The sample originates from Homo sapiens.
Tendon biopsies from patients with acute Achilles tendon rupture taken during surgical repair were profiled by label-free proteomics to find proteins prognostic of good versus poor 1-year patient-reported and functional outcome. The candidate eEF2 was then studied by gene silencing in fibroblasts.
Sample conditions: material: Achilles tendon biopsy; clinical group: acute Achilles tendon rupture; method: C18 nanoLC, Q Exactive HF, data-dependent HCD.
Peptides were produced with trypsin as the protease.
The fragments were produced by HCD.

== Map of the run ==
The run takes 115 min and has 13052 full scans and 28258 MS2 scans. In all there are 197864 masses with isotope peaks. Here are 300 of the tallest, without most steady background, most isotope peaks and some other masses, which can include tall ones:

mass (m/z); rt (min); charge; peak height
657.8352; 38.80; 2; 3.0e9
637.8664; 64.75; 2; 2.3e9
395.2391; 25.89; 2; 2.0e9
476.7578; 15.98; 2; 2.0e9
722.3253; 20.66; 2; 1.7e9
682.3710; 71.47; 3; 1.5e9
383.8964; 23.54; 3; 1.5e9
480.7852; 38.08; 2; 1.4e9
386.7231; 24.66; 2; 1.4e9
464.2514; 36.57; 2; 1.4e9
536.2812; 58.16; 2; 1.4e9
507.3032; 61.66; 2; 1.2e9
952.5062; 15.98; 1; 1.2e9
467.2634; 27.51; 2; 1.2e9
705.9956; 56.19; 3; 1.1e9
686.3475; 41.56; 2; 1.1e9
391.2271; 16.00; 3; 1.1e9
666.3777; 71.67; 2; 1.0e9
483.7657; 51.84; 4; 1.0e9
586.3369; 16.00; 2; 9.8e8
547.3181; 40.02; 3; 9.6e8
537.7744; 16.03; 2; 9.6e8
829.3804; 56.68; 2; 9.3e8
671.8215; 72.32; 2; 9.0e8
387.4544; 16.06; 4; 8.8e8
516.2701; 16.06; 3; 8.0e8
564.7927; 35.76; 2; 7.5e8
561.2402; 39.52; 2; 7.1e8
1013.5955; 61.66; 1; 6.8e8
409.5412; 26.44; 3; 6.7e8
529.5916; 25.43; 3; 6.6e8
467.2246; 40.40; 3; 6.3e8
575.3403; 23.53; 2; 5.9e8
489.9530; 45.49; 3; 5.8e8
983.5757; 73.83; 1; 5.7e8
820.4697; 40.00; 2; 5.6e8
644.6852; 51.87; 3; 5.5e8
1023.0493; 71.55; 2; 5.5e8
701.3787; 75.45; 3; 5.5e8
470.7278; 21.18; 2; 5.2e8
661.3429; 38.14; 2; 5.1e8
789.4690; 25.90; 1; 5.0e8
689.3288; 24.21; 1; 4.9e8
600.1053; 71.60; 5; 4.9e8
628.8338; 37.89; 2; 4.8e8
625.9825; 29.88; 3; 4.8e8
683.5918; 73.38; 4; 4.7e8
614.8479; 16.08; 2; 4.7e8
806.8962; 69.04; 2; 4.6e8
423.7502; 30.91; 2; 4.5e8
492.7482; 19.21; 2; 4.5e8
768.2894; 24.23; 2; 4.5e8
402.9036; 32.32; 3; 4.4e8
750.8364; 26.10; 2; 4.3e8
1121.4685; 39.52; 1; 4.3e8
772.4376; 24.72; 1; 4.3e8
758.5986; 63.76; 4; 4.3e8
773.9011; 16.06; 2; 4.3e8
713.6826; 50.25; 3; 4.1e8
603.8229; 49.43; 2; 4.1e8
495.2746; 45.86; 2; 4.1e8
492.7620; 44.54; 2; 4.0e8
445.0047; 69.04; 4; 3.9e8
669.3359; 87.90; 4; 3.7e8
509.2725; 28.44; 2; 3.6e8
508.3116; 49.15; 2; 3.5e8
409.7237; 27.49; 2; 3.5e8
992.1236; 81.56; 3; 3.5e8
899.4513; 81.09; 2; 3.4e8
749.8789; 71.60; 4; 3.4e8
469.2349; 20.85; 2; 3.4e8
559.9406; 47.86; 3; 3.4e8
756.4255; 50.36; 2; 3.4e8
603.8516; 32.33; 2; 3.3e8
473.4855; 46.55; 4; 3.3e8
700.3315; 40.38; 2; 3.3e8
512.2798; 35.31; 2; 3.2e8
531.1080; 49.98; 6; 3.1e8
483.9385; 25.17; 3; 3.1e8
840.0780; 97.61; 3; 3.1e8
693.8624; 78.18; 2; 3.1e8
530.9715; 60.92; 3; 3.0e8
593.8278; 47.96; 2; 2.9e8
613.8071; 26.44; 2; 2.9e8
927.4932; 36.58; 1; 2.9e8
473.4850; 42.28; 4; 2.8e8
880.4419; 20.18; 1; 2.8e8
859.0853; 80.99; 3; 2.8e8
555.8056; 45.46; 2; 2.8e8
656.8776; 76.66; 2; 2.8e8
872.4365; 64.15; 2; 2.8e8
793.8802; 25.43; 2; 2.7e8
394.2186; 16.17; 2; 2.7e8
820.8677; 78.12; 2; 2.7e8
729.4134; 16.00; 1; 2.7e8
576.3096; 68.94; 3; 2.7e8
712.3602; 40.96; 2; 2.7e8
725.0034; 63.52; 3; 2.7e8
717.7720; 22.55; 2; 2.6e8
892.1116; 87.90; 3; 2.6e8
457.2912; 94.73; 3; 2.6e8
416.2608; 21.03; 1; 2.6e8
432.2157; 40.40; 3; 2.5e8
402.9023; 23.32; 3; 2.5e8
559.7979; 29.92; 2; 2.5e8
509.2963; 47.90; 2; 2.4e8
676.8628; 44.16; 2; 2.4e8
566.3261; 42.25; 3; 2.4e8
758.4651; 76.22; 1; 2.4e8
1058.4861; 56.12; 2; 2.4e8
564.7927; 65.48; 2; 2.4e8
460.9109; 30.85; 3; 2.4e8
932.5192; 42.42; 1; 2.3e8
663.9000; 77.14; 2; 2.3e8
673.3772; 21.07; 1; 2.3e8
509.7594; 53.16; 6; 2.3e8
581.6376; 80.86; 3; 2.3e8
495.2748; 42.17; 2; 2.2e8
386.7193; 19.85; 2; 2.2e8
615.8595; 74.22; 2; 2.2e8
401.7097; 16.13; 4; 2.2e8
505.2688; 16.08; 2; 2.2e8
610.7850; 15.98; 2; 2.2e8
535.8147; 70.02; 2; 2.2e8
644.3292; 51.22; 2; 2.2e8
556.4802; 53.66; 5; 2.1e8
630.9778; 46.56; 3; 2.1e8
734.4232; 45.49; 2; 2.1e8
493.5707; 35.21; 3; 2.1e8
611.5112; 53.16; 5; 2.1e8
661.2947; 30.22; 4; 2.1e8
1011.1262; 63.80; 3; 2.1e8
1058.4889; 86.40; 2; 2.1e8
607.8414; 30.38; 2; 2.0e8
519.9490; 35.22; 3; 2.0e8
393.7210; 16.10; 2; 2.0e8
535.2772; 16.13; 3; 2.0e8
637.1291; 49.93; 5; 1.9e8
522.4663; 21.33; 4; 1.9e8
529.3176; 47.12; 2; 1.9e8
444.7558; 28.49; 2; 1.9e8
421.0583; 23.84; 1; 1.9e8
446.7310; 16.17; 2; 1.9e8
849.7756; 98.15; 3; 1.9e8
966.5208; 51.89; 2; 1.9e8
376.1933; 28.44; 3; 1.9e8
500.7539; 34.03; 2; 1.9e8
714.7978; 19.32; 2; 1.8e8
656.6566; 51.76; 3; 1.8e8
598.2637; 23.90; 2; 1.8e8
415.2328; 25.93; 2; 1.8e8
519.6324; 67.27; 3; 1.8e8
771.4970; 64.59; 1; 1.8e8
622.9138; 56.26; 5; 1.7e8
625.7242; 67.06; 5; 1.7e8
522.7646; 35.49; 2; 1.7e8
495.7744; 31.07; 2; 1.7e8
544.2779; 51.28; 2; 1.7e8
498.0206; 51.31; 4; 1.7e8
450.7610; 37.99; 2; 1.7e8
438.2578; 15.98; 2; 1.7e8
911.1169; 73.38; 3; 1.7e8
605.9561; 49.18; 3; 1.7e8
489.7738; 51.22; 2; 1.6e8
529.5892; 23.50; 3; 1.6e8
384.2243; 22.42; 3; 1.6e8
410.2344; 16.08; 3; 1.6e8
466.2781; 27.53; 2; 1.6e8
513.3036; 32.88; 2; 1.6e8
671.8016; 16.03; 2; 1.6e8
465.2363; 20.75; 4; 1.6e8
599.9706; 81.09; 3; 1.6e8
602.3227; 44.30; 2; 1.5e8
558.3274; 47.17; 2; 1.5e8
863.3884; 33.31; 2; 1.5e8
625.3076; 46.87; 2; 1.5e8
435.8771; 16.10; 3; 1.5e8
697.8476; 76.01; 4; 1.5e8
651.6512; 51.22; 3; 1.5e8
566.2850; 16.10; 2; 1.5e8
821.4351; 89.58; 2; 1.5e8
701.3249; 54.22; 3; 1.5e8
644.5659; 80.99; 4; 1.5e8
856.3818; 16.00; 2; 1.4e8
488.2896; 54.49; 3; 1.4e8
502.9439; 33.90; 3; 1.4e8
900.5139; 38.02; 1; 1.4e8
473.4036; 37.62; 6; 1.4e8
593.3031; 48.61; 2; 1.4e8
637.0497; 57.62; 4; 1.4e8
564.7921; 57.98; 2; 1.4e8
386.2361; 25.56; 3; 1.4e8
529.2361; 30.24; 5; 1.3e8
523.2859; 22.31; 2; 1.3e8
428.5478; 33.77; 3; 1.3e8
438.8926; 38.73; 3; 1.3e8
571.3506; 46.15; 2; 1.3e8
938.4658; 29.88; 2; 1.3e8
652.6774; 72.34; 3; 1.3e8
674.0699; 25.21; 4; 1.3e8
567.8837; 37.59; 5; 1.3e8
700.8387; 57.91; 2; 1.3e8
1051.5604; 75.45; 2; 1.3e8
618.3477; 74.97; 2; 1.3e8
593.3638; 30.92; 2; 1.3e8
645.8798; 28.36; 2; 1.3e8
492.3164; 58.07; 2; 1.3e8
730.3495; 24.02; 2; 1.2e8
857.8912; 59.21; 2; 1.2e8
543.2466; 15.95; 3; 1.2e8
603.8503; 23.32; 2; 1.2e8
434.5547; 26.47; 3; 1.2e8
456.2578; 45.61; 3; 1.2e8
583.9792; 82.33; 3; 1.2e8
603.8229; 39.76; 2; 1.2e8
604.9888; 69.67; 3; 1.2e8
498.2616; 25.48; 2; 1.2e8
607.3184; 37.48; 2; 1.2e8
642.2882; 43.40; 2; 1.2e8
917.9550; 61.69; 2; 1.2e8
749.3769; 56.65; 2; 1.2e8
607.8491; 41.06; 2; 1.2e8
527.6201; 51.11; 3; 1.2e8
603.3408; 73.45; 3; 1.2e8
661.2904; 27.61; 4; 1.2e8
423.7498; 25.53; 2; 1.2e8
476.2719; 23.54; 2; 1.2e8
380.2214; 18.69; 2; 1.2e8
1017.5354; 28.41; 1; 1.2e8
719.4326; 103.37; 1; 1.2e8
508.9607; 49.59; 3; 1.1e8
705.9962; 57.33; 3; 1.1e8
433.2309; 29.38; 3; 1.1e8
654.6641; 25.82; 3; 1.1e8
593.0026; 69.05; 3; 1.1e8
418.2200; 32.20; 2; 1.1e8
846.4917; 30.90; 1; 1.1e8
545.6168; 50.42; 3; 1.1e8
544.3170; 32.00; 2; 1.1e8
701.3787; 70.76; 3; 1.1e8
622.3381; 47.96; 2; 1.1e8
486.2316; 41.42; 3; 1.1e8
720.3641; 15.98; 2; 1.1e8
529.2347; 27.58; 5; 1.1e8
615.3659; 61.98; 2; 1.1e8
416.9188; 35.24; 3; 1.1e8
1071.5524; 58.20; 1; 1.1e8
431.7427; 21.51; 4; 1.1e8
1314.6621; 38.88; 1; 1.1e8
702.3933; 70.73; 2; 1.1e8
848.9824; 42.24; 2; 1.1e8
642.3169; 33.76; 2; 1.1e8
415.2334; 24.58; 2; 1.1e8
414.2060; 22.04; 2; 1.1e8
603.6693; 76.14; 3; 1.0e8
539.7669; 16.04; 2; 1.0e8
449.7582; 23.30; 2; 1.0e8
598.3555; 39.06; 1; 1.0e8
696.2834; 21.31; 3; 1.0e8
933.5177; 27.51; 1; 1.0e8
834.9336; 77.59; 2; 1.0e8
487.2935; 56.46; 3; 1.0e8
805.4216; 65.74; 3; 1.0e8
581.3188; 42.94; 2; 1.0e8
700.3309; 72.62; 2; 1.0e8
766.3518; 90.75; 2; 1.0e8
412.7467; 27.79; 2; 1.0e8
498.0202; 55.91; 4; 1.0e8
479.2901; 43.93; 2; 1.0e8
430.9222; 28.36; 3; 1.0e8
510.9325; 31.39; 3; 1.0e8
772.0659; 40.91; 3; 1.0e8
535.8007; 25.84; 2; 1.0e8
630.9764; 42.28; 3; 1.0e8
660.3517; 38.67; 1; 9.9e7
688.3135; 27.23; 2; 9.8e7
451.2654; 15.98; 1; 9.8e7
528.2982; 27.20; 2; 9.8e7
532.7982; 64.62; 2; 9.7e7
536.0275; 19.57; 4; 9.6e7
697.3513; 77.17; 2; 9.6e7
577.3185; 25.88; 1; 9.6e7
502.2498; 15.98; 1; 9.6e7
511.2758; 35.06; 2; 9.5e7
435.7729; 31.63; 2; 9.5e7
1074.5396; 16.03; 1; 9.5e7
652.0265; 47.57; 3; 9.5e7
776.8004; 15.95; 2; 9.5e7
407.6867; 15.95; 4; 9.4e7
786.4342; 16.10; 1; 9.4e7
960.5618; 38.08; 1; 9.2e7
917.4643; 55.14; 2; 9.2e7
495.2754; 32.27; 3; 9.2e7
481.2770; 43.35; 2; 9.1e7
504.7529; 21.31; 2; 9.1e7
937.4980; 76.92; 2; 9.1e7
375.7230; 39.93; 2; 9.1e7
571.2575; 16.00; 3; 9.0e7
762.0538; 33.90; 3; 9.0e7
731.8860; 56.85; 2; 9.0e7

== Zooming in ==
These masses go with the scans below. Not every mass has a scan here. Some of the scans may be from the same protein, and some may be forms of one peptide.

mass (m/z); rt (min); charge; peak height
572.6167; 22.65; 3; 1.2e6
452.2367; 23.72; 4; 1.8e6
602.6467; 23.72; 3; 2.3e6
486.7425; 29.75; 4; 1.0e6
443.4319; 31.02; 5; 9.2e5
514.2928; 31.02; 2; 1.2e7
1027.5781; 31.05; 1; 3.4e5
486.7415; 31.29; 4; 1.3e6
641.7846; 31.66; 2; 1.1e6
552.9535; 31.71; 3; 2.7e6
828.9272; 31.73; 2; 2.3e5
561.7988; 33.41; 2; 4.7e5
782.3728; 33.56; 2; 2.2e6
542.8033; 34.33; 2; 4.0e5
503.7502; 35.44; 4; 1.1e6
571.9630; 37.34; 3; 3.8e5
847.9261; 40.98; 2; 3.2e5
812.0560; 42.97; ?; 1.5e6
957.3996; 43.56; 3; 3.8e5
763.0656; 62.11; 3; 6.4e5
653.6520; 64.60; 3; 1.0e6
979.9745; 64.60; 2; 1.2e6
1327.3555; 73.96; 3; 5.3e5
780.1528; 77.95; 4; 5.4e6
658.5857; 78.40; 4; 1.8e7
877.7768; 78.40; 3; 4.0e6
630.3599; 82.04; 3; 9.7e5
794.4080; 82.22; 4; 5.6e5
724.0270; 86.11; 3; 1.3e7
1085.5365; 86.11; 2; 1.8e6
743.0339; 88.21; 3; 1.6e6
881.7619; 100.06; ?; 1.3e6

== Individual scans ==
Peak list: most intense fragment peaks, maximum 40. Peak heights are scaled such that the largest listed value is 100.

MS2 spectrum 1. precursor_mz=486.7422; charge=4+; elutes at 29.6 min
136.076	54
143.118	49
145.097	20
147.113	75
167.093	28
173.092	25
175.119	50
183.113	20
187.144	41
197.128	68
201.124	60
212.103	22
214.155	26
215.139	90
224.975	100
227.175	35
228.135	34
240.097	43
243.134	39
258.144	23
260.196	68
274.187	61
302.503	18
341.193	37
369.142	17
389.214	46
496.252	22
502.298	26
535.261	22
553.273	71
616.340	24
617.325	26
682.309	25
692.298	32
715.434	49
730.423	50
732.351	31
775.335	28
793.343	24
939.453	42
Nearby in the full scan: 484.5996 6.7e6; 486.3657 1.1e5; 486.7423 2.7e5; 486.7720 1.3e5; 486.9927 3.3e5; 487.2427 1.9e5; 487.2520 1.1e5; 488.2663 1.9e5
Possible identities:
1. VPGHEDGVTISGLEPDH(cam)K, probability 40%
2. something else, probability 60%
Assigned peaks:
147.113  y1
197.128  b2
258.144  int. GVT
341.193  y2
535.261  y4-H2O
553.273  y4
682.309  y5
692.298  b7
939.453  y8

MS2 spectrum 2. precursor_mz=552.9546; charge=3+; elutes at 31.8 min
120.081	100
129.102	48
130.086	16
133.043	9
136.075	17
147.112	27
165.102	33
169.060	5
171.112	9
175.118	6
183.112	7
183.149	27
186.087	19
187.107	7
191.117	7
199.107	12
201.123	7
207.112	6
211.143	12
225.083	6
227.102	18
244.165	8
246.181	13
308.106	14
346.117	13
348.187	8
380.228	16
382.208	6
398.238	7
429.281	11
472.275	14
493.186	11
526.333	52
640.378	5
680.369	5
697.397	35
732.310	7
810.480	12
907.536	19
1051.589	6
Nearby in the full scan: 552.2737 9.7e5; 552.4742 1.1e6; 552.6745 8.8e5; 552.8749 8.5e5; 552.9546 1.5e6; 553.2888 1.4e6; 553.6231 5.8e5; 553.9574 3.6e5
Possible identities:
1. FC(cam)GQLGSPLGNPPGKK, probability 99%
Assigned peaks:
120.081  imm F
129.102  y1-H2O
130.086  y1-NH3
133.043  imm C(cam)
147.112  y1
171.112  int. LG
183.149  int. PL-CO
186.087  int. GQ
211.143  int. PL
308.106  b2
346.117  int. C(cam)GQ
380.228  int. PPGK
382.208  int. PLGN
429.281  y4
493.186  b4
526.333  y5
640.378  y6
680.369  y7-NH3
697.397  y7
732.310  b7-H2O
810.480  y8
907.536  y9
1051.589  y11

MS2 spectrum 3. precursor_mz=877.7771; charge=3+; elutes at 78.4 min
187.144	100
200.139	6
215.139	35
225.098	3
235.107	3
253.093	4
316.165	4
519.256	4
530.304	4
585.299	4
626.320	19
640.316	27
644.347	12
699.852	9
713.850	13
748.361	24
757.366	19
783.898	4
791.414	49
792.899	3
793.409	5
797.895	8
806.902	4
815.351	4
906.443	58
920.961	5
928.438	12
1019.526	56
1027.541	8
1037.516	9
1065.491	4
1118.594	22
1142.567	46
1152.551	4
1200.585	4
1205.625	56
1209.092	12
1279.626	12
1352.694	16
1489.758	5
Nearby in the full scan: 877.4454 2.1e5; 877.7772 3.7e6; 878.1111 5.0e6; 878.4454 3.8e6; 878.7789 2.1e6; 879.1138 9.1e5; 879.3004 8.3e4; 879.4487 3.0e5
Possible identities:
1. TILDDLRAEDHFSVIDFNQNIR, probability 99%
Assigned peaks:
187.144  a2
215.139  b2
225.098  int. DH-CO
235.107  int. FS
253.093  int. DH
530.304  y4
640.316  b11^2+
644.347  y5
713.850  b12^2+
748.361  b13-H2O^2+
757.366  b13^2+
791.414  y6
797.895  b14-H2O^2+
806.902  b14^2+
906.443  y7
920.961  b16^2+
1019.526  y8
1027.541  b9
1037.516  y17^2+
1118.594  y9
1142.567  b10
1152.551  y19^2+
1200.585  y20-NH3^2+
1205.625  y10
1209.092  y20^2+
1279.626  b11
1352.694  y11
1489.758  y12

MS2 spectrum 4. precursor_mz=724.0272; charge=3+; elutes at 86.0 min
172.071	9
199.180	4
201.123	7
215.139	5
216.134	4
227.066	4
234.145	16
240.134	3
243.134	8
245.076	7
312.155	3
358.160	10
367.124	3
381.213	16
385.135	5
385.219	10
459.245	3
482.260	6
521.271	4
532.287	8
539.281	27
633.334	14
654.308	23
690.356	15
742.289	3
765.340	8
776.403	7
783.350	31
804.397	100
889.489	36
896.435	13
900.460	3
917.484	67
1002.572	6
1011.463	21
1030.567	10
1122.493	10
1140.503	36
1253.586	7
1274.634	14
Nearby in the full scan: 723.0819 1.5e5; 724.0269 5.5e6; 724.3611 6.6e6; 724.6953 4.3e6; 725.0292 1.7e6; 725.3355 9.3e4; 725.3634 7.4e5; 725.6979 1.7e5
Possible identities:
1. RLDFTGNLIEDIEDGTFSK, probability 99%
Assigned peaks:
172.071  int. GN
215.139  int. IE-CO
216.134  y2-H2O
227.066  int. ED-H2O
234.145  y2
243.134  int. IE
245.076  int. ED
358.160  int. IED
381.213  y3
385.219  b3
459.245  b8^2+
482.260  y4
521.271  y5-H2O
532.287  b4
539.281  y5
633.334  b5
654.308  y6
690.356  b6
765.340  y7-H2O
776.403  a7
783.350  y7
804.397  b7
889.489  a8
896.435  y8
900.460  b8-NH3
917.484  b8
1002.572  a9
1011.463  y9
1030.567  b9
1122.493  y10-H2O
1140.503  y10
1253.586  y11
1274.634  b11

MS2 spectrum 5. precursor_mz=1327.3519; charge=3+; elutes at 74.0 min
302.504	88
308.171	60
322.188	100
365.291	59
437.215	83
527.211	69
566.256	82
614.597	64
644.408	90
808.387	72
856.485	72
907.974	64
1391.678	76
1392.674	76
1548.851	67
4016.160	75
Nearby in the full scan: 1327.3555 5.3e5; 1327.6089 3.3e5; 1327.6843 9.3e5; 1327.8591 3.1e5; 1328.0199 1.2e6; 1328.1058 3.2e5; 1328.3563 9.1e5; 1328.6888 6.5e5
Possible identities:
1. (cam)-LHEEEIQELQAQIQEQHVQIDVDVSKPDLTAALR, probability 40%
2. something else, probability 60%
Assigned peaks:
308.171  b2
437.215  b3
566.256  b4
644.408  y6
808.387  b6
856.485  y8

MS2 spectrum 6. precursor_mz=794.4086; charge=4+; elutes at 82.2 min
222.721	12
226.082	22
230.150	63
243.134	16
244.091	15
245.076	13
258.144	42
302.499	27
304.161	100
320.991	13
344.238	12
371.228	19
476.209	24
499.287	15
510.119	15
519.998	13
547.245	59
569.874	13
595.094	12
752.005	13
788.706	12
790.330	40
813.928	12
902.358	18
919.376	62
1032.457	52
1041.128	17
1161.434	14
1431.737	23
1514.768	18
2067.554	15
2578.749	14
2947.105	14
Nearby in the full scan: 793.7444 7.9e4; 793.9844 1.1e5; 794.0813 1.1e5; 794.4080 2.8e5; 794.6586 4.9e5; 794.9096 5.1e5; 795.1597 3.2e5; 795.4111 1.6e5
Possible identities:
1. (cam)-SILQMSLDHHIVTPLTSLVIENEAGDER, probability 40%
2. something else, probability 60%
Assigned peaks:
226.082  int. EN-H2O
230.150  a2
243.134  int. IE
244.091  int. EN
245.076  int. DE
258.144  b2
304.161  y2
371.228  b3
476.209  y4
499.287  b4
547.245  y5
790.330  y7
919.376  y8
1032.457  y9
1431.737  b12
1514.768  b13-H2O

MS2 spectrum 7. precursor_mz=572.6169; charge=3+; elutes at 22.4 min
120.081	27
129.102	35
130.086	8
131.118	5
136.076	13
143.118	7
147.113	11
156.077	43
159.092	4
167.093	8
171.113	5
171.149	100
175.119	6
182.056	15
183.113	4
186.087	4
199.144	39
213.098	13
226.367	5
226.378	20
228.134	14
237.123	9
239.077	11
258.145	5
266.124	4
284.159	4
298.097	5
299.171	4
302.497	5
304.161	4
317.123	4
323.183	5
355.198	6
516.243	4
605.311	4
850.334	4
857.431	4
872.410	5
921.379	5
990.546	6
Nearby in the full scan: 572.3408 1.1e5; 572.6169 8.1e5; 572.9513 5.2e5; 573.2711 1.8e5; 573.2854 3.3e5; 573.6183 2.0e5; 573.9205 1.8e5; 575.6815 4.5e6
Possible identities: no reliable match

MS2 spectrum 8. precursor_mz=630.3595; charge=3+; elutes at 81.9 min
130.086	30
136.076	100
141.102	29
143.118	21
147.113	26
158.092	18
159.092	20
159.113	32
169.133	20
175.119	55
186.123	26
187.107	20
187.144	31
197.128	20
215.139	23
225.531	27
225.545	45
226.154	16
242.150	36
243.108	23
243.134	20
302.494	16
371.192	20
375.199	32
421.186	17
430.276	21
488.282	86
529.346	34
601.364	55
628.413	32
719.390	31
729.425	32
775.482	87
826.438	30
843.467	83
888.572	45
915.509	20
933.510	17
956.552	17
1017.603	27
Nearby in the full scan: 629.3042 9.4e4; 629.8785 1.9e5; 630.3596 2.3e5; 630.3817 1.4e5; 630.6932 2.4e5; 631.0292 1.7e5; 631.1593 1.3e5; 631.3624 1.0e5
Possible identities:
1. (cam)-KLWAYLTINQLLAER, probability 70%
2. K(cam)LWAYLTINQLLAER, probability 20%
Assigned peaks under the best match:
136.076  imm Y
141.102  b2-H2O^2+
158.092  y1-NH3
159.092  imm W
175.119  y1
186.123  b1
187.144  int. LT-CO
197.128  int. LT-H2O
215.139  int. LT
242.150  int. QL
243.108  int. NQ
375.199  y3
421.186  int. WAY
488.282  y4
601.364  y5
719.390  b5
729.425  y6
826.438  y7-NH3
843.467  y7
915.509  b7-H2O
933.510  b7
956.552  y8

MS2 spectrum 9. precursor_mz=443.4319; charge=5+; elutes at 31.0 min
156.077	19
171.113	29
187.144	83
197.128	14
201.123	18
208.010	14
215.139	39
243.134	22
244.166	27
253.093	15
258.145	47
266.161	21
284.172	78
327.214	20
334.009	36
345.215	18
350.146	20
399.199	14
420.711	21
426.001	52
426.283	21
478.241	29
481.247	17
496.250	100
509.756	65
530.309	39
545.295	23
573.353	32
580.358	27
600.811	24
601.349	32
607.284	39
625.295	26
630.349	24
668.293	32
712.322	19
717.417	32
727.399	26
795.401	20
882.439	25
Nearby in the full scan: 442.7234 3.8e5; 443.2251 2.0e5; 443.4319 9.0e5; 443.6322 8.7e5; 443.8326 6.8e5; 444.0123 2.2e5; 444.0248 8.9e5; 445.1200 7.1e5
Possible identities:
1. AVRVPGHEDGVTISGLEPDHK, probability 99%
Assigned peaks:
171.113  b2
187.144  int. TI-CO
197.128  int. VP
201.123  int. VT
215.139  int. TI
243.134  int. LE
253.093  int. DH
258.145  int. GVT
266.161  y2-H2O
284.172  y2
327.214  b3
350.146  int. PDH
399.199  y3
426.283  b4
478.241  y4-H2O
481.247  b9^2+
496.250  y4
509.756  b10^2+
580.358  b6
600.811  b12-H2O^2+
607.284  y5-H2O
625.295  y5
717.417  b7
795.401  y7
882.439  y8

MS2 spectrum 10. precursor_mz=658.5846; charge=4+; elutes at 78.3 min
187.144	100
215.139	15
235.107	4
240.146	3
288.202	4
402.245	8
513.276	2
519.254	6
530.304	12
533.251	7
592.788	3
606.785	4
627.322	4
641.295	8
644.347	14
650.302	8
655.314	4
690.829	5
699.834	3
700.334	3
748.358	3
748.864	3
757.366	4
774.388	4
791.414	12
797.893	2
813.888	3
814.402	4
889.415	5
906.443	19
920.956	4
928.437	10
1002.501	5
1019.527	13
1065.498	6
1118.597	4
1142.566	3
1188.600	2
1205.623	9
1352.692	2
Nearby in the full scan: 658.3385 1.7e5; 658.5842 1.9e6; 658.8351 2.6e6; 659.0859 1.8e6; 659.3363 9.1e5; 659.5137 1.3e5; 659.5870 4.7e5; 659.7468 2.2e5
The same neutral mass as scan 3, at another charge and at about the same time. Shared peaks include that scan's y4, y5, y6, y7, y8, y9, y10 and y11.
Possible identities:
1. TILDDLRAEDHFSVIDFNQNIR, probability 99%
Assigned peaks:
187.144  a2
215.139  b2
235.107  int. FS
288.202  y2
402.245  y3
513.276  y4-NH3
530.304  y4
627.322  y5-NH3
644.347  y5
748.358  b13-H2O^2+
748.864  b13-H2O^2+ iso1
757.366  b13^2+
774.388  y6-NH3
791.414  y6
797.893  b14-H2O^2+
889.415  y7-NH3
906.443  y7
920.956  b16^2+
1002.501  y8-NH3
1019.527  y8
1118.597  y9
1142.566  b10
1188.600  y10-NH3
1205.623  y10
1352.692  y11

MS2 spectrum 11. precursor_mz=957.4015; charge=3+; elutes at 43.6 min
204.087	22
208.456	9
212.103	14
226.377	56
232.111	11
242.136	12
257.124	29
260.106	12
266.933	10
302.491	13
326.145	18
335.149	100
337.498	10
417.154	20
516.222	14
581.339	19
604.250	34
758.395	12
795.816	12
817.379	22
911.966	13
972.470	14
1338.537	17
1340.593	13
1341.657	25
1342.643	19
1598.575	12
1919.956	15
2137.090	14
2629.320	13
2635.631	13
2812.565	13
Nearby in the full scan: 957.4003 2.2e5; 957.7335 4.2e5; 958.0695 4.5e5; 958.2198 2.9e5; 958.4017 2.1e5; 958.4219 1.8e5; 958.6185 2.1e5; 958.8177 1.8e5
Possible identities:
1. AGQC(cam)VC(cam)VEGFRGPDC(cam)AIQTC(cam)PGDC(cam)R, probability 60%
2. something else, probability 40%
Assigned peaks:
257.124  b3
335.149  y2
417.154  b4
516.222  b5
604.250  y5

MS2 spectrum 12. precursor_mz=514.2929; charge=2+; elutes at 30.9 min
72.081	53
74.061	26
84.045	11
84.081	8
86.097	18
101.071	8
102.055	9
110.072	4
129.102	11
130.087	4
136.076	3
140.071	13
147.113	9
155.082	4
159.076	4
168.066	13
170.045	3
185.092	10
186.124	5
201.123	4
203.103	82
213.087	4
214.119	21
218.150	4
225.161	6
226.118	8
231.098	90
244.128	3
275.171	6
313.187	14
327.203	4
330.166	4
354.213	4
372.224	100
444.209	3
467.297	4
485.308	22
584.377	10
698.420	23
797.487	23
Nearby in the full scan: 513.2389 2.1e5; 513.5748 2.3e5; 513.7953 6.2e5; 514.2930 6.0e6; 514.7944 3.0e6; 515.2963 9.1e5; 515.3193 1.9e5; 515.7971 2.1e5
Possible identities:
1. TEVNVLPGAK, probability 99%
Assigned peaks:
72.081  imm V
74.061  a1
84.045  imm E-H2O
84.081  imm K-NH3
86.097  imm L/I
102.055  imm E
129.102  y1-H2O
130.087  y1-NH3
147.113  y1
155.082  int. PG
186.124  int. VN-CO
201.123  y2-NH3
203.103  a2
213.087  b2-H2O
214.119  int. VN
218.150  y2
226.118  int. PGA
231.098  b2
275.171  y3
313.187  int. VNV
327.203  int. NVL
330.166  b3
354.213  y4-H2O
372.224  y4
444.209  b4
485.308  y5
584.377  y6
698.420  y7
797.487  y8

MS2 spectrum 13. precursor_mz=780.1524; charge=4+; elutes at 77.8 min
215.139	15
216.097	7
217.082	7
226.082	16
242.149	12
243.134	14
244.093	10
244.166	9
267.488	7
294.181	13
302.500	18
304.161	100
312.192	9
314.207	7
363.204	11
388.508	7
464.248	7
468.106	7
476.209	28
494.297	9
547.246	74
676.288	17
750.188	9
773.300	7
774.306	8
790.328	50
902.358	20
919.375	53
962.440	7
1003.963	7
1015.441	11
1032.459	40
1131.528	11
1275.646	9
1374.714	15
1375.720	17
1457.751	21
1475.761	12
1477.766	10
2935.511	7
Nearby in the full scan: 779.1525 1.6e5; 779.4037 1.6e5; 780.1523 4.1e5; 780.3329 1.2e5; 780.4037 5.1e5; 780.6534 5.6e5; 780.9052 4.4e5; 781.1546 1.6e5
Possible identities:
1. SILQMSLDHHIVTPLTSLVIENEAGDER, probability 90%
Assigned peaks:
215.139  int. LT
216.097  int. EN-CO
226.082  int. EN-H2O
242.149  int. LQ
243.134  int. IE
244.093  int. EN
294.181  int. TPL-H2O
304.161  y2
312.192  int. TPL
314.207  b3
476.209  y4
547.246  y5
676.288  y6
773.300  y7-NH3
790.328  y7
919.375  y8
1015.441  y9-NH3
1032.459  y9
1131.528  y10
1275.646  b11
1374.714  b12
1375.720  b12 iso1
1457.751  b13-H2O
1475.761  b13

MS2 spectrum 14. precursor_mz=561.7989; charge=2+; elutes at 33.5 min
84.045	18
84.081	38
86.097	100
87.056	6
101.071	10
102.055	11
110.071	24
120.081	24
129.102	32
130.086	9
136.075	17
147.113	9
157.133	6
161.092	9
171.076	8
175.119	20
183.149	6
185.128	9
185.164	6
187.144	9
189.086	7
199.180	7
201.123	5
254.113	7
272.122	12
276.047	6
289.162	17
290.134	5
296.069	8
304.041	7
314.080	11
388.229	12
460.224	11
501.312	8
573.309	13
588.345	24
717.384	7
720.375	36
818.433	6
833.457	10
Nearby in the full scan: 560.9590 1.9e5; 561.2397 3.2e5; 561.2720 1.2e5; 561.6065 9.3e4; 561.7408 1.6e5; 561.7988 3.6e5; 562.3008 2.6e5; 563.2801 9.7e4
Possible identities:
1. TSTIFLNGNR, probability 99%
Assigned peaks:
86.097  imm L/I
87.056  imm N
120.081  imm F
161.092  a2
171.076  b2-H2O
175.119  y1
189.086  b2
272.122  b3-H2O
289.162  y2
290.134  b3
460.224  y4
573.309  y5
720.375  y6
833.457  y7

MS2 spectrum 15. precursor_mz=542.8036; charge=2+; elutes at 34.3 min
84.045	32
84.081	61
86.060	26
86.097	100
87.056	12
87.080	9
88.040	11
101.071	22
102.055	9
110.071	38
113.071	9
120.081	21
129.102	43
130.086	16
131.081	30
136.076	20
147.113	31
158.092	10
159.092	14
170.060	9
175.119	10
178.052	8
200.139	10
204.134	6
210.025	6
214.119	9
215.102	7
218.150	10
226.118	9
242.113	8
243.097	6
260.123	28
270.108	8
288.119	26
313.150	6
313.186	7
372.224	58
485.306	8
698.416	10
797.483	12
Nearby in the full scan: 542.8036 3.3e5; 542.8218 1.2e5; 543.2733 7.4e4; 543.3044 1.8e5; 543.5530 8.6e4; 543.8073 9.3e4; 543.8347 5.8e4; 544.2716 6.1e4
Compared with scan 12, the neutral mass is about 57.02 Da heavier. Recurring here: scan 12's y1, y2, y4, y5, y7 and y8. Shifted by that mass: scan 12's b2 to 288.119.
Possible identities:
1. (cam)-TEVNVLPGAK, probability 55%
2. TE(cam)VNVLPGAK, probability 20%
3. something else, probability 25%
Assigned peaks under the best match:
84.045  imm E-H2O
84.081  imm K-NH3
86.097  imm L/I
87.056  imm N
102.055  imm E
129.102  y1-H2O
130.086  y1-NH3
131.081  a1
147.113  y1
200.139  y2-H2O
214.119  int. VN
218.150  y2
226.118  int. PGA
260.123  a2
270.108  b2-H2O
288.119  b2
313.186  int. VNV
372.224  y4
485.306  y5
698.416  y7
797.483  y8

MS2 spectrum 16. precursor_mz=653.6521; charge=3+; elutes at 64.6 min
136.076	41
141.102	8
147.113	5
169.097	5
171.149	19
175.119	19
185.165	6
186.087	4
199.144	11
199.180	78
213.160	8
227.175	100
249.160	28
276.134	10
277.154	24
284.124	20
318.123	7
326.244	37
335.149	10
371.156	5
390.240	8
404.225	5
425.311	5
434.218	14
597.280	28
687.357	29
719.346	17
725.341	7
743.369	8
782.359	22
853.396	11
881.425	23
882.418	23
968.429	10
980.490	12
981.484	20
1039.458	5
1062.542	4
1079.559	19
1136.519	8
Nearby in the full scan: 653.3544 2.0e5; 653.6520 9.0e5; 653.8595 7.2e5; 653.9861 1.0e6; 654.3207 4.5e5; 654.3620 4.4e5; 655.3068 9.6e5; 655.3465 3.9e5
Possible identities:
1. LYIFQASPADAGQYVC(cam)R, probability 99%
Assigned peaks:
136.076  imm Y
175.119  y1
249.160  a2
277.154  b2
284.124  int. PAD
318.123  y2-NH3
335.149  y2
371.156  int. SPAD
390.240  b3
434.218  y3
597.280  y4
725.341  y5
782.359  y6
853.396  y7
968.429  y8
1039.458  y9
1136.519  y10

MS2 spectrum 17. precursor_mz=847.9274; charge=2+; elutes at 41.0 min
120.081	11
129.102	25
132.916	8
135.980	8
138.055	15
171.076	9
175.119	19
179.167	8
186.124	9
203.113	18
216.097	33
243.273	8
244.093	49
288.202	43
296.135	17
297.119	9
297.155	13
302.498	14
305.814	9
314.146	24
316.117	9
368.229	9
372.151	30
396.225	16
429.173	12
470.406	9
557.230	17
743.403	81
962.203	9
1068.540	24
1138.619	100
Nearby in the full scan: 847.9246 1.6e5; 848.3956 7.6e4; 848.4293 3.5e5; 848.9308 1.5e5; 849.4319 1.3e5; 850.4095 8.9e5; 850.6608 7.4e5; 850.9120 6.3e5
Possible identities:
1. (cam)-DAQGQPQAVPVSGDLR, probability 35%
2. something else, probability 65%
Assigned peaks:
175.119  y1
216.097  a2
244.093  b2
288.202  y2
297.155  int. PQA
314.146  int. QGQ
372.151  b3
396.225  int. PQAV
429.173  b4
557.230  b5
743.403  y7
1138.619  y11

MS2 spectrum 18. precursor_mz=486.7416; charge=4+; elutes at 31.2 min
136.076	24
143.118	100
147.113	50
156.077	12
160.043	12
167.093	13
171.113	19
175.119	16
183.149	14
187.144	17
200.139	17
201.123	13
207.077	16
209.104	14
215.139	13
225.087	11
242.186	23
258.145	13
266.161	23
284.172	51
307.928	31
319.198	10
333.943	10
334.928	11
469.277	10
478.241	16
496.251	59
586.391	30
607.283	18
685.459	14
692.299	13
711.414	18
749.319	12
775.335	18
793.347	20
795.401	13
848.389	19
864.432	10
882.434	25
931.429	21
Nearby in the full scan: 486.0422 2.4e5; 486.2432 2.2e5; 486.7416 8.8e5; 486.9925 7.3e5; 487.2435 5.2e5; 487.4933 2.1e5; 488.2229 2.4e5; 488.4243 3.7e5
Possible identities:
1. (cam)-VPGHEDGVTISGLEPDHK, probability 45%
2. VPGH(cam)EDGVTISGLEPDHK, probability 15%
3. something else, probability 40%
Assigned peaks under the best match:
147.113  y1
209.104  y5^3+
258.145  int. GVT
266.161  y2-H2O
284.172  y2
478.241  y4-H2O
496.251  y4
607.283  y5-H2O
692.299  b6
749.319  b7
795.401  y7
848.389  b8
882.434  y8
931.429  b9-H2O

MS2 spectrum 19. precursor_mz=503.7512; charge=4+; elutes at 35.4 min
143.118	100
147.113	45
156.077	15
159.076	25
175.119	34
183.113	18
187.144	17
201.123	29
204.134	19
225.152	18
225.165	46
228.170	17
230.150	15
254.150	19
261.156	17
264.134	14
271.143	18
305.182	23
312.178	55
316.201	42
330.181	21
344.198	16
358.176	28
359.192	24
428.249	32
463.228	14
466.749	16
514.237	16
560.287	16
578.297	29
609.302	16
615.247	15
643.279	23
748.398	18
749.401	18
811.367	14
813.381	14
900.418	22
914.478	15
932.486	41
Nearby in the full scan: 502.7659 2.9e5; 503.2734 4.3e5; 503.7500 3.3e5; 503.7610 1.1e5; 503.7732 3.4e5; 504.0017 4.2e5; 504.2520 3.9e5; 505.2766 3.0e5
Possible identities:
1. (cam)-IGGDRNDITLSGLESDHR, probability 35%
2. something else, probability 65%
Assigned peaks:
143.118  a1
175.119  y1
312.178  y2
359.192  int. TLSG
514.237  y4
643.279  y5
813.381  y7
900.418  y8

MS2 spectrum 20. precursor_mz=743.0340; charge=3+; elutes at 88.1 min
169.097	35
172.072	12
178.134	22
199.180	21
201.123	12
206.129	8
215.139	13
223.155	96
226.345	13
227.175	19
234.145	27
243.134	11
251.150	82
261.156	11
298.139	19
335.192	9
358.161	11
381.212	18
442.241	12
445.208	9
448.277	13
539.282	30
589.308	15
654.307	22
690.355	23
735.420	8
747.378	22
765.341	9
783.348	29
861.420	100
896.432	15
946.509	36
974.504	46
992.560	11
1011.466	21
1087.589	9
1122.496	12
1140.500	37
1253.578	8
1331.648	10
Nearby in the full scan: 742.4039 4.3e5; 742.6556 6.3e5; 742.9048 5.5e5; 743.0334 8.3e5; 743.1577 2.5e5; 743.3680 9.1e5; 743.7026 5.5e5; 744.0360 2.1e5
Against scan 4, this peptide measures about 57.02 Da heavier. The peaks in common include scan 4's y3, y5, y6, y7, y8, y9, y10 and y11. Moved by the same mass: scan 4's b3 to 442.241, b4 to 589.308, b5 to 690.355, b6 to 747.378, b7 to 861.420.
Possible identities:
1. (cam)-RLDFTGNLIEDIEDGTFSK, probability 65%
2. RLD(cam)FTGNLIEDIEDGTFSK, probability 5%
3. something else, probability 30%
Assigned peaks under the best match:
172.072  int. GN
199.180  int. LI-CO
215.139  int. IE-CO
227.175  int. LI
234.145  y2
243.134  int. IE
358.161  int. IED
381.212  y3
442.241  b3
539.282  y5
589.308  b4
654.307  y6
690.355  b5
747.378  b6
765.341  y7-H2O
783.348  y7
861.420  b7
896.432  y8
946.509  a8
974.504  b8
1011.466  y9
1087.589  b9
1122.496  y10-H2O
1140.500  y10
1253.578  y11
1331.648  b11

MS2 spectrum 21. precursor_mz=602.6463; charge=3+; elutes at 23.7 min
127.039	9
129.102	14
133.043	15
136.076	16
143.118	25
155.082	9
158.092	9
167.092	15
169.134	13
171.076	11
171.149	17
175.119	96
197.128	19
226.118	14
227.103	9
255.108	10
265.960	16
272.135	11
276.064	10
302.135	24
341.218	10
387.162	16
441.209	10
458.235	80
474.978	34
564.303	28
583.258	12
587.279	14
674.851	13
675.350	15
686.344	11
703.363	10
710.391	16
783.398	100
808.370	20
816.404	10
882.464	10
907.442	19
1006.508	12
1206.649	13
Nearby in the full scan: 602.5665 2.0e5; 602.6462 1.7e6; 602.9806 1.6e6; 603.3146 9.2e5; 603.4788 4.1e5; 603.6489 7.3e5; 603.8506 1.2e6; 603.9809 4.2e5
Possible identities:
1. DRDGRPQVVPVEGPER, probability 99%
Assigned peaks:
155.082  int. GP
158.092  y1-NH3
169.134  int. VP-CO
175.119  y1
197.128  int. VP
226.118  int. PQ
227.103  int. PE
255.108  b2-NH3
272.135  b2
387.162  b3
441.209  y4-NH3
458.235  y4
564.303  y15^3+
583.258  b5-NH3
587.279  y5
674.851  b12^2+
675.350  b12^2+ iso1
686.344  y6
703.363  b13^2+
710.391  y13^2+
783.398  y7
808.370  b7-NH3
816.404  b15^2+
882.464  y8
907.442  b8-NH3
1006.508  b9-NH3
1206.649  y11

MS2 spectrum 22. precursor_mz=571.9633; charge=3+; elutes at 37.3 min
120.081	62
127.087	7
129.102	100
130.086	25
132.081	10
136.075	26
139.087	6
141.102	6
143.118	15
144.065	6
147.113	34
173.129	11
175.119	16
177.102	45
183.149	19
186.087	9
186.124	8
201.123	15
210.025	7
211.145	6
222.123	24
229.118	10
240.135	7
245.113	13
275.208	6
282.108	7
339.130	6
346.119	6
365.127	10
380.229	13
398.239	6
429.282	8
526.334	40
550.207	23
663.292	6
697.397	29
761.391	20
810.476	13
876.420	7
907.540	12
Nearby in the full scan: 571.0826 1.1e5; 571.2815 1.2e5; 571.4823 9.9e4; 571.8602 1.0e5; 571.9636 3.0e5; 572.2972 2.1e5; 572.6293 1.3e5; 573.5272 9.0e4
Against scan 2, the neutral mass is about 57.03 Da heavier. The peaks in common include that scan's y1, y4, y5, y7, y8 and y9. Shifted by that mass: scan 2's b2 to 365.127, b4 to 550.207.
Possible identities:
1. (cam)-FC(cam)GQLGSPLGNPPGKK, probability 75%
2. something else, probability 25%
Assigned peaks:
120.081  imm F
129.102  y1-H2O
130.086  y1-NH3
147.113  y1
177.102  a1
183.149  int. PL-CO
186.087  int. GQ
186.124  int. GK
211.145  int. PL
275.208  y2
346.119  int. C(cam)GQ
365.127  b2
380.229  int. PPGK
429.282  y4
526.334  y5
550.207  b4
663.292  b5
697.397  y7
810.476  y8
907.540  y9

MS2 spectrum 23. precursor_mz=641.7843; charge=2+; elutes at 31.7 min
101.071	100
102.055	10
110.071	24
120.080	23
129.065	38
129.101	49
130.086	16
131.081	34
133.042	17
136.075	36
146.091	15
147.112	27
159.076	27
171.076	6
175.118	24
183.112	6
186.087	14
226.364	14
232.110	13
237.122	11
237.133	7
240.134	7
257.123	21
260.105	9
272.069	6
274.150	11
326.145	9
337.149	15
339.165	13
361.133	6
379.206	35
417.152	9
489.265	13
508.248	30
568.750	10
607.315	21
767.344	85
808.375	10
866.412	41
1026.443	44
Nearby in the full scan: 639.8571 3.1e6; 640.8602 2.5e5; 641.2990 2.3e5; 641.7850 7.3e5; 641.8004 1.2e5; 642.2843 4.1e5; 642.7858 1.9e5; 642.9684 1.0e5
Possible identities:
1. AGQC(cam)VC(cam)VEGFR, probability 99%
Assigned peaks:
101.071  a2
102.055  imm E
120.080  imm F
129.065  b2
133.042  imm C(cam)
175.118  y1
186.087  int. GQ
232.110  int. C(cam)V-CO
257.123  b3
260.105  int. C(cam)V
379.206  y3
417.152  b4
508.248  y4
568.750  y9-H2O^2+
607.315  y5
767.344  y6
866.412  y7
1026.443  y8

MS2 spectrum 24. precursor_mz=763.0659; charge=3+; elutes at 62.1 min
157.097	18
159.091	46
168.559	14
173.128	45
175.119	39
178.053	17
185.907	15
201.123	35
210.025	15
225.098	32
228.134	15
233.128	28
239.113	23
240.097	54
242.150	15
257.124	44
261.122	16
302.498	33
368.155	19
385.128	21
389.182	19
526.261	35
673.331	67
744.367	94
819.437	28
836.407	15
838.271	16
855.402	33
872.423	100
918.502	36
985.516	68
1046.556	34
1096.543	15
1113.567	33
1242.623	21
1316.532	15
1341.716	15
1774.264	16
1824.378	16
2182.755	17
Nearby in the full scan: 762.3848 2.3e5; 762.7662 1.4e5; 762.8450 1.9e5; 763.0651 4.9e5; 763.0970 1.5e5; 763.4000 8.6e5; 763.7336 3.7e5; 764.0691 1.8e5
Possible identities:
1. KFANSLTGVQQQLQAFSTYR, probability 99%
Assigned peaks:
157.097  int. GV
173.128  int. SL-CO
175.119  y1
201.123  int. SL
228.134  int. VQ
242.150  int. QL
257.124  int. QQ
526.261  y4
673.331  y5
744.367  y6
819.437  b8
855.402  y7-NH3
872.423  y7
918.502  b9
985.516  y8
1046.556  b10
1096.543  y9-NH3
1113.567  y9

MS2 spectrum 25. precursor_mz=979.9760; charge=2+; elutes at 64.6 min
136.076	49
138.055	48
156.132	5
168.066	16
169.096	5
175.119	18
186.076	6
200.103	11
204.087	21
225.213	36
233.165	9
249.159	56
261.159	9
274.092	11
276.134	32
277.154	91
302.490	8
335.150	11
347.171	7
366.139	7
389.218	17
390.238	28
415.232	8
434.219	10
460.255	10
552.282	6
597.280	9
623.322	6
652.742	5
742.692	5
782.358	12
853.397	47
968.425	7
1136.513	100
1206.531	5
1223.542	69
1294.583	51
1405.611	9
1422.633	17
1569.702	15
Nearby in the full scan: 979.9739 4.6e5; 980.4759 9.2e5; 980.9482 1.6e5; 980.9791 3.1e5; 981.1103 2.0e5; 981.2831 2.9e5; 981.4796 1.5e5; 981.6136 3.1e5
The same neutral mass as scan 16, in a different charge state and at about the same time. The peaks in common include scan 16's y1, y2, y3, y4, y6, y7, y8 and y10.
Possible identities:
1. LYIFQASPADAGQYVC(cam)R, probability 99%
Assigned peaks:
136.076  imm Y
169.096  int. PA
175.119  y1
200.103  int. QA
233.165  int. IF-CO
249.159  a2
261.159  int. IF
276.134  int. FQ
277.154  b2
335.150  y2
347.171  int. FQA
389.218  int. IFQ
390.238  b3
434.219  y3
460.255  int. IFQA
552.282  int. YIFQ
597.280  y4
782.358  y6
853.397  y7
968.425  y8
1136.513  y10
1223.542  y11
1294.583  y12
1405.611  y13-NH3
1422.633  y13
1569.702  y14

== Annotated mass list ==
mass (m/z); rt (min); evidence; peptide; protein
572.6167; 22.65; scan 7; unassigned; -
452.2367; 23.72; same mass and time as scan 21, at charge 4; DRDGRPQVVPVEGPER; TNXB
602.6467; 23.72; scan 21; DRDGRPQVVPVEGPER; TNXB
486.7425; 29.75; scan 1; VPGHEDGVTISGLEPDH(cam)K (only a guess); TNXB, if the peptide is right
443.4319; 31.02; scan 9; AVRVPGHEDGVTISGLEPDHK; TNXB
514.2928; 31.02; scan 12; TEVNVLPGAK; ITIH2
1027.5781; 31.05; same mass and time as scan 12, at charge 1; TEVNVLPGAK; ITIH2
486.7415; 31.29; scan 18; (cam)-VPGHEDGVTISGLEPDHK (only a guess); TNXB, if the peptide is right
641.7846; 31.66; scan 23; AGQC(cam)VC(cam)VEGFR; TNXB
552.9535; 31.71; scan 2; FC(cam)GQLGSPLGNPPGKK; C1R
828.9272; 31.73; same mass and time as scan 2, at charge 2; FC(cam)GQLGSPLGNPPGKK; C1R
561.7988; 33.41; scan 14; TSTIFLNGNR; TNXB
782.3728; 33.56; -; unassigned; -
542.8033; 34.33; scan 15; (cam)-TEVNVLPGAK (uncertain); ITIH2, if the peptide is right
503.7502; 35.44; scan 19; (cam)-IGGDRNDITLSGLESDHR (only a guess); TNXB, if the peptide is right
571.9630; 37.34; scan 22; (cam)-FC(cam)GQLGSPLGNPPGKK (uncertain); C1R, if the peptide is right
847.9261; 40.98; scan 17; (cam)-DAQGQPQAVPVSGDLR (only a guess); TNXB, if the peptide is right
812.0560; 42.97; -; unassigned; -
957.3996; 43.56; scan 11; AGQC(cam)VC(cam)VEGFRGPDC(cam)AIQTC(cam)PGDC(cam)R (uncertain); TNXB, if the peptide is right
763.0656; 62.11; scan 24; KFANSLTGVQQQLQAFSTYR; SPTB
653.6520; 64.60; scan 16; LYIFQASPADAGQYVC(cam)R; HSPG2
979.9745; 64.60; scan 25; LYIFQASPADAGQYVC(cam)R; HSPG2
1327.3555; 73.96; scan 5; (cam)-LHEEEIQELQAQIQEQHVQIDVDVSKPDLTAALR (only a guess); VIM, if the peptide is right
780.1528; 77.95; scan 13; SILQMSLDHHIVTPLTSLVIENEAGDER; ITIH2
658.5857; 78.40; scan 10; TILDDLRAEDHFSVIDFNQNIR; ITIH2
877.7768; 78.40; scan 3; TILDDLRAEDHFSVIDFNQNIR; ITIH2
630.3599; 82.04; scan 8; (cam)-KLWAYLTINQLLAER (site uncertain); ITIH2
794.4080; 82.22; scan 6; (cam)-SILQMSLDHHIVTPLTSLVIENEAGDER (only a guess); ITIH2, if the peptide is right
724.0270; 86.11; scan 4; RLDFTGNLIEDIEDGTFSK; OGN
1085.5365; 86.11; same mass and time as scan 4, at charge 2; RLDFTGNLIEDIEDGTFSK; OGN
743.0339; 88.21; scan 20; (cam)-RLDFTGNLIEDIEDGTFSK (uncertain); OGN, if the peptide is right
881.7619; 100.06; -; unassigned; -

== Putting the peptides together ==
- Scans 3, 8, 10, 12 and 13: 4 peptides of Inter-alpha-trypsin inhibitor heavy chain H2 (ITIH2, P19823). These scans cover residues 167-176, 335-356, 582-596 and 611-638 of its 946 residues. Scans 6 and 15 may belong here too.
- Scans 9, 14, 21 and 23: 4 peptides of Tenascin-X (TNXB, P22105). These scans cover residues 700-710, 1195-1210, 2237-2257 and 4043-4052 of its 4244 residues. Scans 1, 11, 17, 18 and 19 may belong here too.